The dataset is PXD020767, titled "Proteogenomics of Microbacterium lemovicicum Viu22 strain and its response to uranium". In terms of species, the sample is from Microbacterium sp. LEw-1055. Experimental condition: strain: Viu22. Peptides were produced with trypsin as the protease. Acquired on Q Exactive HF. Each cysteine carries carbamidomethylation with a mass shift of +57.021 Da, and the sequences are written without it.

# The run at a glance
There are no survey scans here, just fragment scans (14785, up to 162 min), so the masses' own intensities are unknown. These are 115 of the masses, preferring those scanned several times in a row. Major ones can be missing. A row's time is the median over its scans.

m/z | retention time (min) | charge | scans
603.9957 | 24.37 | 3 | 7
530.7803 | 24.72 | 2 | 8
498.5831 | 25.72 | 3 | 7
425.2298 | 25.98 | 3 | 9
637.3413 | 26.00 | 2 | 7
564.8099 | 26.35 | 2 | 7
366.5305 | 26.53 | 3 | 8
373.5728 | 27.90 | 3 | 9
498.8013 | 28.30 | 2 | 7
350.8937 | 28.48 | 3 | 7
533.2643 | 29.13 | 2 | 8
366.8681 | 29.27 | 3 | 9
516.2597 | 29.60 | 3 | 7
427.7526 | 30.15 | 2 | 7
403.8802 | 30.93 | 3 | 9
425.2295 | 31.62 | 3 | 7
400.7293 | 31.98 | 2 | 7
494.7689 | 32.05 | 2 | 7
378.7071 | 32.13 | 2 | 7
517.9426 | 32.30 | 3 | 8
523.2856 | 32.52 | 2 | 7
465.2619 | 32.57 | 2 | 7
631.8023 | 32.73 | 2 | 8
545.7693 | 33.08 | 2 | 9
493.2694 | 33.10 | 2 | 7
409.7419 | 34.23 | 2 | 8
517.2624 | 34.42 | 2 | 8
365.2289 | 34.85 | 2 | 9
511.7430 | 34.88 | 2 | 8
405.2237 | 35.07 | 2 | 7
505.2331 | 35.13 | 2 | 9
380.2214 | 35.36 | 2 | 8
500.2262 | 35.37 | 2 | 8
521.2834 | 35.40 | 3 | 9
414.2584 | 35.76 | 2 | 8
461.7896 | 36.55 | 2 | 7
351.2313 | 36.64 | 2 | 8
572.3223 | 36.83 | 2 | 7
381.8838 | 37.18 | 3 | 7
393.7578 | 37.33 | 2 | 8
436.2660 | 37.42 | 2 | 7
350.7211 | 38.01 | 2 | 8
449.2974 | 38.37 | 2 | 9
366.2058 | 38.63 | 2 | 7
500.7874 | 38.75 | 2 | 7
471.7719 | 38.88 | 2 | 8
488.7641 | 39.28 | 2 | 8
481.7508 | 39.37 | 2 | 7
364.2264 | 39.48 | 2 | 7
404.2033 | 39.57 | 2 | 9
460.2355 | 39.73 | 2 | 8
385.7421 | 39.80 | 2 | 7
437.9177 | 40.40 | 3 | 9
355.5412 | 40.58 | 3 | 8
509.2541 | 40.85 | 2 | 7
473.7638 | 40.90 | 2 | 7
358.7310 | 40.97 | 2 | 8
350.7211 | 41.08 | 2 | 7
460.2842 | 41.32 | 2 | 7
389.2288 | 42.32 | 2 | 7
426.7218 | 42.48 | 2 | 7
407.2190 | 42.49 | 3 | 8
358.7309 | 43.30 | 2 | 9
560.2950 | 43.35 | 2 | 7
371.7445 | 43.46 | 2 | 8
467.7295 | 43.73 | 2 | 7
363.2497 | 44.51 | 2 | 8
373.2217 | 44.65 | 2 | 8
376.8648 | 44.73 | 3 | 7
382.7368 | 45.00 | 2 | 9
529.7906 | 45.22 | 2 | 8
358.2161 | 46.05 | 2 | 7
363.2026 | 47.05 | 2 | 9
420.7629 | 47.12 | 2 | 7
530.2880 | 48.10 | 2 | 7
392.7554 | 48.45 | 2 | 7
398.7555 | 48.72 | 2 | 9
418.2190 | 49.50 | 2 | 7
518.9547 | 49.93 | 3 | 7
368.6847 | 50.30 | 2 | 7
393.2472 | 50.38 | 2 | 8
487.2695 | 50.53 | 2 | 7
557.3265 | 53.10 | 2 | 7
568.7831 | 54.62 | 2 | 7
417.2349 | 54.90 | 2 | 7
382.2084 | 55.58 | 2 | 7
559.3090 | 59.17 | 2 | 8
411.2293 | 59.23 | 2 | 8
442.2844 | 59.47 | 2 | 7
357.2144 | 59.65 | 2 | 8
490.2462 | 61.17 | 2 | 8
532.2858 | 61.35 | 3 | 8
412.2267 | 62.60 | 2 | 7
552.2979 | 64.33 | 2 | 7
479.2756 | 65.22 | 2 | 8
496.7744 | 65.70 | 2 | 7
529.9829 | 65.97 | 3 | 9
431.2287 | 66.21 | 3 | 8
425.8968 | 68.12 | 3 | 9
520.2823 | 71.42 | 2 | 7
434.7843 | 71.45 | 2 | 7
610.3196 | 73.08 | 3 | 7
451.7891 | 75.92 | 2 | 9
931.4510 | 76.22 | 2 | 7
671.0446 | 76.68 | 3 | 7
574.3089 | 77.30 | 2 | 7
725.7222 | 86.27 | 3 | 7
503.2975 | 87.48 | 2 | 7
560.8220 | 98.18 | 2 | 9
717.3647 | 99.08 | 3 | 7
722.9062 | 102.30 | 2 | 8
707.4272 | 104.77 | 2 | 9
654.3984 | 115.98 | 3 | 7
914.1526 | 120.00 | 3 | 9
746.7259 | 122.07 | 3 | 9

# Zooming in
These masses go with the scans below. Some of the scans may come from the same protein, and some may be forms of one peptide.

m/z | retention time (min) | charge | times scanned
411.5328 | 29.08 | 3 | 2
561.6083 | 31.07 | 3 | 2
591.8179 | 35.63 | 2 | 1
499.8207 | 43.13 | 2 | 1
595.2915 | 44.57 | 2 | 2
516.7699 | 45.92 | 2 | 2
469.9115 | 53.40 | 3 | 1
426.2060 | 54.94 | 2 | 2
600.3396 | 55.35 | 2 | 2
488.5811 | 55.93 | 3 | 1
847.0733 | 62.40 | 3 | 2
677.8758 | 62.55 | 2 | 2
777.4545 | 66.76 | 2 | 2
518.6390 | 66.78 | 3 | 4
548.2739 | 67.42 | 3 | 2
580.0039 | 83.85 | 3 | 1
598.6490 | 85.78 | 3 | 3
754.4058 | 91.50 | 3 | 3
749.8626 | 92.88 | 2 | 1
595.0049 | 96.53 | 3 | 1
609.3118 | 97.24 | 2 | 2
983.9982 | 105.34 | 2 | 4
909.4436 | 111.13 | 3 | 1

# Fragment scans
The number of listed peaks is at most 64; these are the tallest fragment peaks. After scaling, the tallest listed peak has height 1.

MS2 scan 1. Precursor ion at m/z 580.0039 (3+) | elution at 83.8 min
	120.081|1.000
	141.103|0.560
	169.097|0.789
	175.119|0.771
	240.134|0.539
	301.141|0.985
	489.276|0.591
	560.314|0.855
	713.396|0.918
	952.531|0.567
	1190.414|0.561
Ion assignments: 175.119 y1 +R, 489.276 y5, 560.314 y6 +A, 713.396 b7, 952.531 b10 +PAA, 120.081 b2-NH3 2+, 141.103 int(PA-CO), 169.097 int(PA), 240.134 int(PAA)
Candidates:
#1 RVDAATVPAALLATAAAR, probability 0.90

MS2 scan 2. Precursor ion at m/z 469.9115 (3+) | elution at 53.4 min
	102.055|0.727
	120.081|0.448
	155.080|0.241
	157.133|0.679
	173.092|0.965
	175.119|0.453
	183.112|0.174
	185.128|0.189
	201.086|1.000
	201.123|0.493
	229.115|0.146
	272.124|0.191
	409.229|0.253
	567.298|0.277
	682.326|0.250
Ion assignments: 175.119 y1 +R, 409.229 y3 +PH, 567.298 y5 +AS, 682.326 y6 +D, 201.086 b2 +AE, 272.124 b3 +A, 173.092 a2, 157.133 int(AL-CO), 185.128 int(AL), 102.055 imm E
Candidates:
#1 AEALEVLDASPHR, probability 0.99

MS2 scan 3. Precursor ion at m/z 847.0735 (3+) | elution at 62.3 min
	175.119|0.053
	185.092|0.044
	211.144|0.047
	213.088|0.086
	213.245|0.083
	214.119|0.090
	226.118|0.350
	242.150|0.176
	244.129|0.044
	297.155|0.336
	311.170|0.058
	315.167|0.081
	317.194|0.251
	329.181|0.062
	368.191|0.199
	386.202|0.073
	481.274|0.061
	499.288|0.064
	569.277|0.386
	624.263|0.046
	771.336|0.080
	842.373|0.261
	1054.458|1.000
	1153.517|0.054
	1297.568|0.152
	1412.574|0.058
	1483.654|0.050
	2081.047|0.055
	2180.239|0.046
Ion assignments: 175.119 y1 +R, 317.194 y3 +AA, 569.277 y5 +HD, 771.336 y7 +SD, 842.373 y8 +A, 1054.458 y10 +PD, 1153.517 y11 +V, 1297.568 y13 +GS, 1483.654 y15 +AD, 214.119 b3 +AAA, 315.167 b4 +T, 386.202 b5 +A, 499.288 b6 +L, 297.155 b4-H2O, 368.191 b5-H2O, 481.274 b6-H2O, 185.092 int(PD-CO), 213.088 int(PD), 226.118 int(AAT-H2O), 242.150 int(LQ), 244.129 int(AAT), 311.170 int(LQS-H2O), 329.181 int(LQS)
Candidates:
#1 AAATALQSLQTADGSVPDASDHDAAR, probability 0.99

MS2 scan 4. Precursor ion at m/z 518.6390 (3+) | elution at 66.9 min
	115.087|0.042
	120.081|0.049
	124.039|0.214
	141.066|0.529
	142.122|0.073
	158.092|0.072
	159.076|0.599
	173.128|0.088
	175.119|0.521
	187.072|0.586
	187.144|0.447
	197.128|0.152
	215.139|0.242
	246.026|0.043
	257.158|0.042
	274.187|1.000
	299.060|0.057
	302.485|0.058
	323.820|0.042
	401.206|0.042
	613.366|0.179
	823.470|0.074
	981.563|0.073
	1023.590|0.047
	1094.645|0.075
Ion assignments: 175.119 y1 +R, 274.187 y2 +V, 613.366 y5 +PIE, 187.072 b2 +GE, 401.206 b4 +LT, 158.092 y1-NH3, 257.158 y2-NH3, 1023.590 y9-NH3, 159.076 a2, 187.144 int(LT-CO), 197.128 int(LT-H2O), 215.139 int(LT)
Candidates:
#1 GELTLTVARPIEVR, probability 0.90

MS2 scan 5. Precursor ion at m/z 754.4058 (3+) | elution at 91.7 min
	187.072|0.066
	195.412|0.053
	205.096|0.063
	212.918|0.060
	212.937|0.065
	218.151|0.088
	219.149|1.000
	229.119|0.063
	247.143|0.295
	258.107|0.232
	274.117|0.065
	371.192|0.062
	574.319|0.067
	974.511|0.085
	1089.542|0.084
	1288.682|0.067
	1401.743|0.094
Ion assignments: 218.151 y2 +AK, 574.319 y5 +DLQ, 974.511 y9, 1089.542 y10 +D, 1288.682 y12 +AK, 1401.743 y13 +L, 247.143 b2 +VF, 219.149 a2, 187.072 int(GE), 205.096 int(FG), 229.119 int(LD), 258.107 int(GEA), 371.192 int(GEAI)
Candidates:
#1 VFGSVGEAILAKDEGTLDLQAK, probability 0.90

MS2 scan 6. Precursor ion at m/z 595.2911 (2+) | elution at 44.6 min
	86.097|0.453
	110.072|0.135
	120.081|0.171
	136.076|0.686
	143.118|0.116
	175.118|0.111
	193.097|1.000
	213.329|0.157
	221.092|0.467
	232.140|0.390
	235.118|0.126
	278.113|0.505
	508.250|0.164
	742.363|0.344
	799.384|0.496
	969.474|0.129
Ion assignments: 175.118 y1 +R, 232.140 y2 +G, 508.250 y4 +FE, 742.363 y6 +PH, 799.384 y7 +G, 221.092 b2 +GY, 278.113 b3 +G, 193.097 a2, 235.118 int(PH), 86.097 imm L/I, 110.072 imm H, 120.081 imm F, 136.076 imm Y
Candidates:
#1 GYGLGPHFEGR, probability 0.99
Protein: Pyruvate dehydrogenase (Acetyl-transferring), homodimeric type (aceE, A0ACD4BAR4, Microbacterium maritypicum)

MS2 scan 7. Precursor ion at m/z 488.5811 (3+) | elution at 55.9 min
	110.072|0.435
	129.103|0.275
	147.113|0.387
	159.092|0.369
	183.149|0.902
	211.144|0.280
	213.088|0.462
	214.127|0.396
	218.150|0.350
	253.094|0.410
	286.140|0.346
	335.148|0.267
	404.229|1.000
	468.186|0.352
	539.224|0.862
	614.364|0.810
Ion assignments: 147.113 y1 +K, 218.150 y2 +A, 404.229 y3 +W, 614.364 y5 +PI, 468.186 b4, 539.224 b5 +A, 129.103 y1-H2O, 335.148 b3-H2O, 183.149 int(PI-CO), 211.144 int(PI), 213.088 int(PD), 253.094 int(HD), 110.072 imm H, 159.092 imm W
Candidates:
#1 SQHDAPDVPIWAK, probability 0.99

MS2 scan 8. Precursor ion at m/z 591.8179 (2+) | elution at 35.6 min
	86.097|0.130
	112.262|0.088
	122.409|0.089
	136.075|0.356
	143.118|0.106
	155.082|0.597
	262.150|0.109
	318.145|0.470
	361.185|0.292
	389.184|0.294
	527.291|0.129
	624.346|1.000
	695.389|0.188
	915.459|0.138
Ion assignments: 527.291 y5, 624.346 y6 +P, 695.389 y7 +A, 915.459 y9 +GY, 143.118 a2, 155.082 int(PG), 318.145 int(PGY), 389.184 int(APGY), 136.075 imm Y
Candidates:
#1 VAPGYAPPASPR, probability 0.90

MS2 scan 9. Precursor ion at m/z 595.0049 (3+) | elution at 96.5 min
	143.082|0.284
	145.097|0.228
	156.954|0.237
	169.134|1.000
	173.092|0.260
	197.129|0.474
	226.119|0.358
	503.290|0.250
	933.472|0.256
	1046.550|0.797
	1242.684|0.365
Ion assignments: 503.290 y4, 933.472 y8, 1046.550 y9 +L, 1242.684 y11 +PV, 143.082 b2 +AA, 226.119 b3-H2O, 145.097 int(AT-CO), 169.134 int(PV-CO), 173.092 int(AT), 197.129 int(PV)
Candidates:
#1 AATALLPVLDDLSRAEK, probability 0.90

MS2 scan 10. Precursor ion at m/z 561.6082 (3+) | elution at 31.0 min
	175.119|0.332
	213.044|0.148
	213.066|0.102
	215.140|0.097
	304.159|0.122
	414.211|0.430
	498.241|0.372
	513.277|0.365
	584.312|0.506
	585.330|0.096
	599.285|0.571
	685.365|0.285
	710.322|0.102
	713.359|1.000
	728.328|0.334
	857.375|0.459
Ion assignments: 175.119 y1 +R, 304.159 y2 +E, 498.241 y4 +GH, 599.285 y5 +T, 728.328 y6 +E, 857.375 y7 +E, 414.211 b4, 513.277 b5 +V, 584.312 b6 +A, 713.359 b7 +E, 710.322 y6-H2O, 685.365 a7
Candidates:
#1 ARADVAELEETGHER, probability 0.99

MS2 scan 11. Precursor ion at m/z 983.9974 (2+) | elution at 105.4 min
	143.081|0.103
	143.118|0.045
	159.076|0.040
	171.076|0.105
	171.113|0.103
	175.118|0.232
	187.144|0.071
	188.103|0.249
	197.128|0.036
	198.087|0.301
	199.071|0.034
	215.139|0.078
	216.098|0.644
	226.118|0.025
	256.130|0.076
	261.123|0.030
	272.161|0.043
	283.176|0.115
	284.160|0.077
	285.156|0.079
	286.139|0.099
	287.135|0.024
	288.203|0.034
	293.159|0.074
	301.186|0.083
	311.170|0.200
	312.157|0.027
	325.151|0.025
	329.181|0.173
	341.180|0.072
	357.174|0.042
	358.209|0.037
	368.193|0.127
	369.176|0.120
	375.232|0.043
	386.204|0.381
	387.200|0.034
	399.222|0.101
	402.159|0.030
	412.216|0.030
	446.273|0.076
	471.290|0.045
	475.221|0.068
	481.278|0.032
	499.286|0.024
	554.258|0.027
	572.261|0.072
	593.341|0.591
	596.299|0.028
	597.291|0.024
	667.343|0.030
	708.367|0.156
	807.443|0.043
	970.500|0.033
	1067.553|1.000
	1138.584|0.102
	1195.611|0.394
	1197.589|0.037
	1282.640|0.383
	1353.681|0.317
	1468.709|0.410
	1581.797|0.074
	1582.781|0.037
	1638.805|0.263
Ion assignments: 175.118 y1 +R, 288.203 y2 +L, 375.232 y3 +S, 446.273 y4 +A, 593.341 y5 +F, 708.367 y6 +D, 807.443 y7 +V, 970.500 y8 +Y, 1067.553 y9 +P, 1138.584 y10 +A, 1195.611 y11 +G, 1282.640 y12 +S, 1353.681 y13 +A, 1468.709 y14 +D, 1581.797 y15 +I, 1638.805 y16 +G, 216.098 b2 +NT, 329.181 b3 +L, 386.204 b4 +G, 499.286 b5 +I, 358.209 y3-NH3, 198.087 b2-H2O, 199.071 b2-NH3, 311.170 b3-H2O, 312.157 b3-NH3, 368.193 b4-H2O, 369.176 b4-NH3, 481.278 b5-H2O, 596.299 b6-H2O, 597.291 b6-NH3, 667.343 b7-H2O, 188.103 a2, 301.186 a3, 471.290 a5, 143.118 int(LG-CO), 159.076 int(AS), 171.113 int(LG), 187.144 int(TL-CO), 197.128 int(TL-H2O), 215.139 int(TL), 226.118 int(GAP), 261.123 int(PY), 272.161 int(TLG), 286.139 int(GID), 287.135 int(ASGA), 357.174 int(GIDA), 399.222 int(LGID), 475.221 int(PYVD)
Candidates:
#1 NTLGIDASGAPYVDFASLR, probability 0.99

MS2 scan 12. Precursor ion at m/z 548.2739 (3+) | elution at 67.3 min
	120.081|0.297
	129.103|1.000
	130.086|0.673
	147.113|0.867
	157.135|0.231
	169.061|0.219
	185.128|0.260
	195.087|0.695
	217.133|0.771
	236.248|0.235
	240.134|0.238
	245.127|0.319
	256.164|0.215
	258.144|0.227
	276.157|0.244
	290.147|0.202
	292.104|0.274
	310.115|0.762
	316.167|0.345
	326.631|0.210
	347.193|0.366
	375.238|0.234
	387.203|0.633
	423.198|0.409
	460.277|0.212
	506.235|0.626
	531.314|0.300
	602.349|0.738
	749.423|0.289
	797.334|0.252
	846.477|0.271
Ion assignments: 147.113 y1 +K, 276.157 y2 +E, 347.193 y3 +A, 460.277 y4 +I, 531.314 y5 +A, 602.349 y6 +A, 749.423 y7 +F, 846.477 y8 +P, 195.087 b2 +HG, 310.115 b3 +D, 423.198 b4 +L, 797.334 b8, 129.103 y1-H2O, 130.086 y1-NH3, 258.144 y2-H2O, 292.104 b3-H2O, 506.235 b5-H2O, 157.135 int(AI-CO), 185.128 int(AI), 217.133 int(PF-CO), 245.127 int(PF), 256.164 int(AAI), 316.167 int(PFA), 387.203 int(PFAA), 120.081 imm F
Candidates:
#1 HGDLTEGSPFAAIAEK, probability 0.99

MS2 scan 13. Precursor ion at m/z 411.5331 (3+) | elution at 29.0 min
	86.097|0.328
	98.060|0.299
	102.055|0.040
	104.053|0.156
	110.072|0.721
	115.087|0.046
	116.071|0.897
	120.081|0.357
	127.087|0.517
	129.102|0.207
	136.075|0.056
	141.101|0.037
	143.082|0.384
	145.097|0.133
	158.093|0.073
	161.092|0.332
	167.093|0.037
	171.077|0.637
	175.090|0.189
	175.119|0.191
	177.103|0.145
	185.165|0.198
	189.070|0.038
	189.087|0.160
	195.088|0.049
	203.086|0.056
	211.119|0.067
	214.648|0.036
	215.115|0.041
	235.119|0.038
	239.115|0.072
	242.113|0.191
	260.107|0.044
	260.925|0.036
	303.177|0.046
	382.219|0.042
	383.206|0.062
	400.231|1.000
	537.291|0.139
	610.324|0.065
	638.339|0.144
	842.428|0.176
Ion assignments: 175.119 y1 +R, 303.177 y3 +AG, 400.231 y4 +P, 537.291 y5 +H, 638.339 y6 +T, 842.428 y8 +GF, 189.087 b2 +ST, 158.093 y1-NH3, 215.115 y2-NH3, 382.219 y4-H2O, 383.206 y4-NH3, 171.077 b2-H2O, 242.113 b3-H2O, 161.092 a2, 175.090 int(AM-CO), 189.070 int(MG), 203.086 int(AM), 211.119 int(TH-CO), 235.119 int(HP), 239.115 int(TH), 260.107 int(AMG), 104.053 imm M, 110.072 imm H, 120.081 imm F
Candidates:
#1 STAMGFTHPAGR, probability 0.99

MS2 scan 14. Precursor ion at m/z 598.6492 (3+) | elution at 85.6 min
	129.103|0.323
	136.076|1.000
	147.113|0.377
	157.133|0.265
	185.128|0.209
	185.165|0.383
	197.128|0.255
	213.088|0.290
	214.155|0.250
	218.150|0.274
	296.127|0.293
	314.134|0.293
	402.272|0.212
Ion assignments: 147.113 y1 +K, 218.150 y2 +A, 402.272 y4 +AI, 185.128 b2 +IA, 129.103 y1-H2O, 157.133 a2, 213.088 int(PD), 296.127 int(PDT-H2O), 314.134 int(PDT), 136.076 imm Y
Candidates:
#1 IAPDTFYSPTEAVAIAK, probability 0.85

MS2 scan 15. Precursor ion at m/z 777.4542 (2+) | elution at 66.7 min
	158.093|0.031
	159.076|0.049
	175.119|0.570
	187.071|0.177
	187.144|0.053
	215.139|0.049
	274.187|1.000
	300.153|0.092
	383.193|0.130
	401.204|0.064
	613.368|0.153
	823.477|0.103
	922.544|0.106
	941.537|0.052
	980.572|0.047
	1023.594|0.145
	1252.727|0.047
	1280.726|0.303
Same neutral mass as scan 4, at another charge and at about the same time. Recurring here: scan 4's b2, b4, y1, y2 and y5.
Ion assignments: 175.119 y1 +R, 274.187 y2 +V, 613.368 y5 +PIE, 187.071 b2 +GE, 300.153 b3 +L, 401.204 b4 +T, 941.537 b9, 1280.726 b12 +PIE, 158.093 y1-NH3, 823.477 y7-NH3, 922.544 y8-NH3, 1023.594 y9-NH3, 383.193 b4-H2O, 159.076 a2, 1252.727 a12, 187.144 int(LT-CO), 215.139 int(LT)
Candidates:
#1 GELTLTVARPIEVR, probability 0.90

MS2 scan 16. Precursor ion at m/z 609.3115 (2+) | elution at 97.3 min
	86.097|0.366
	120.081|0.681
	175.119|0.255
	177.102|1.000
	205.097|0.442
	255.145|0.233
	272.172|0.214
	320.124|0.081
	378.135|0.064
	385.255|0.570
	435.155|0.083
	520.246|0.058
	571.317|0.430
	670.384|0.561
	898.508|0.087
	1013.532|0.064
Ion assignments: 175.119 y1 +R, 272.172 y2 +P, 385.255 y3 +L, 571.317 y5 +AD, 670.384 y6 +V, 898.508 y8 +DI, 1013.532 y9 +D, 205.097 b2 +GF, 320.124 b3 +D, 435.155 b4 +D, 255.145 y2-NH3, 177.102 a2, 86.097 imm L/I, 120.081 imm F
Candidates:
#1 GFDDIVADLPR, probability 0.99

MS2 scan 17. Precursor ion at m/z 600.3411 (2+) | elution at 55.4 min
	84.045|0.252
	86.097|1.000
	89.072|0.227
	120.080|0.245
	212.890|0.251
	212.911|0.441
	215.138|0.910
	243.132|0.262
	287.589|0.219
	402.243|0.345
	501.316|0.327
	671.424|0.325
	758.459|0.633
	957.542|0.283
Ion assignments: 402.243 y4, 501.316 y5 +V, 671.424 y7 +GL, 758.459 y8 +S, 957.542 y10 +AQ, 243.132 b2 +EL, 215.138 a2, 84.045 imm E-H2O, 86.097 imm L/I
Candidates:
#1 ELAQSGLVAVGR, probability 0.90

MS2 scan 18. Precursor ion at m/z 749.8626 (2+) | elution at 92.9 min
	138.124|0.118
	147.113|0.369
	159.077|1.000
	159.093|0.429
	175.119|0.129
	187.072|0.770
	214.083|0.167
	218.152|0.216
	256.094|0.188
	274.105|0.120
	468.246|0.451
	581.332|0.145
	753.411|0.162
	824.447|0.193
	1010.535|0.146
Ion assignments: 147.113 y1 +K, 218.152 y2 +A, 468.246 y4 +SY, 581.332 y5 +L, 753.411 y7 +TA, 824.447 y8 +A, 1010.535 y9 +W, 187.072 b2 +DA, 274.105 b3 +S, 256.094 b3-H2O, 159.077 a2, 159.093 imm W
Candidates:
#1 DASGSAWATALSYAK, probability 0.99

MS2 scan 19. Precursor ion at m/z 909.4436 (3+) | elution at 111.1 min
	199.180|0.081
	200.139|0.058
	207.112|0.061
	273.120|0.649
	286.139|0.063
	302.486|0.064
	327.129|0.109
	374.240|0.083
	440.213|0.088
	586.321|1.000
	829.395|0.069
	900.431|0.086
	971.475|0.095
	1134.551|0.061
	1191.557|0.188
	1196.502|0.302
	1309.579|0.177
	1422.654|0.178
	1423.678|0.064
Ion assignments: none made
Candidates: unidentified

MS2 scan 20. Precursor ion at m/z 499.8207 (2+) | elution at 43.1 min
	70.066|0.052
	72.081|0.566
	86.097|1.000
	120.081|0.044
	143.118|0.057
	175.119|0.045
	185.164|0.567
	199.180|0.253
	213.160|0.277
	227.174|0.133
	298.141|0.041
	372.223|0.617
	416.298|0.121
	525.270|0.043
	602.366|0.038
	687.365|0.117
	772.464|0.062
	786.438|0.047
Ion assignments: 175.119 y1 +R, 416.298 y3 +KL, 602.366 y5 +AD, 772.464 y7 +AV, 227.174 b2 +IL, 199.180 a2, 72.081 imm V, 86.097 imm L/I
Candidates:
#1 ILAVADKLR, probability 0.98

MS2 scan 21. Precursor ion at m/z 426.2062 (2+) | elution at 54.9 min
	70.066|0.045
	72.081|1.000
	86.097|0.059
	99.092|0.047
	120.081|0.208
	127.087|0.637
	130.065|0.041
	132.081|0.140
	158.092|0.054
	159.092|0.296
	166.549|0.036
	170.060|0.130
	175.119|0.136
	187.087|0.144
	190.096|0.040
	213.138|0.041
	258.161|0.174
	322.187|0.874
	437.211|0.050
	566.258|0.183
Ion assignments: none made
Candidates: unassigned

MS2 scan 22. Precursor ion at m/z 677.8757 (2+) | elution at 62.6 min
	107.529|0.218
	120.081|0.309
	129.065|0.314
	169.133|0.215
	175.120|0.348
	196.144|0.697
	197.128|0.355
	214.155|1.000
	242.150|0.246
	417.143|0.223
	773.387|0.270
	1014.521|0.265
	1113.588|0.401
Ion assignments: 175.120 y1 +R, 773.387 y8, 1014.521 y11 +GAL, 1113.588 y12 +V, 242.150 b2 +QI, 214.155 a2, 129.065 int(GA)
Candidates:
#1 QIVGALANEGGLGR, probability 0.90
Protein: ATP-dependent RNA helicase DeaD (deaD, A0AAD4A0C5, Microbacterium maritypicum)

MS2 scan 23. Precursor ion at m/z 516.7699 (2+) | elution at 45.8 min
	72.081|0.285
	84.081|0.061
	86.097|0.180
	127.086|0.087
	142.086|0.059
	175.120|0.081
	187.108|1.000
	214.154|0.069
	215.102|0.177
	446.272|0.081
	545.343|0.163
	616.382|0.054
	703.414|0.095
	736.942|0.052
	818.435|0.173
Ion assignments: 175.120 y1 +R, 446.272 y4 +GIT, 545.343 y5 +V, 616.382 y6 +A, 703.414 y7 +S, 818.435 y8 +D, 215.102 b2 +DV, 187.108 a2, 72.081 imm V, 86.097 imm L/I
Candidates:
#1 DVDSAVGITR, probability 0.99

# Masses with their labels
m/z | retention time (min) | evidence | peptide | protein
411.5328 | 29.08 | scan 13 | STAMGFTHPAGR | -
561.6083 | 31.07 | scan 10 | ARADVAELEETGHER | -
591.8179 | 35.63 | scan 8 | VAPGYAPPASPR | -
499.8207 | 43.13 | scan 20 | ILAVADKLR | -
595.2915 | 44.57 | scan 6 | GYGLGPHFEGR | aceE
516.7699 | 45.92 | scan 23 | DVDSAVGITR | -
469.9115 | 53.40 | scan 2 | AEALEVLDASPHR | -
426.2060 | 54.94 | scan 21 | unknown | -
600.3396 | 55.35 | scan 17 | ELAQSGLVAVGR | -
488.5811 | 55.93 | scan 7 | SQHDAPDVPIWAK | -
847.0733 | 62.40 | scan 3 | AAATALQSLQTADGSVPDASDHDAAR | -
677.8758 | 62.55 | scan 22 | QIVGALANEGGLGR | deaD
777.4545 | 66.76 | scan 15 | GELTLTVARPIEVR | -
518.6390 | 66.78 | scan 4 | GELTLTVARPIEVR | -
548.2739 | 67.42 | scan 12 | HGDLTEGSPFAAIAEK | -
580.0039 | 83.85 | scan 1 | RVDAATVPAALLATAAAR | -
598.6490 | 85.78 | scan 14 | IAPDTFYSPTEAVAIAK | -
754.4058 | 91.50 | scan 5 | VFGSVGEAILAKDEGTLDLQAK | -
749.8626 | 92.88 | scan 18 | DASGSAWATALSYAK | -
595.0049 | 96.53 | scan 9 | AATALLPVLDDLSRAEK | -
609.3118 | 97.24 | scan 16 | GFDDIVADLPR | -
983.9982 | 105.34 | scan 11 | NTLGIDASGAPYVDFASLR | -
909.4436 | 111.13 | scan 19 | unknown | -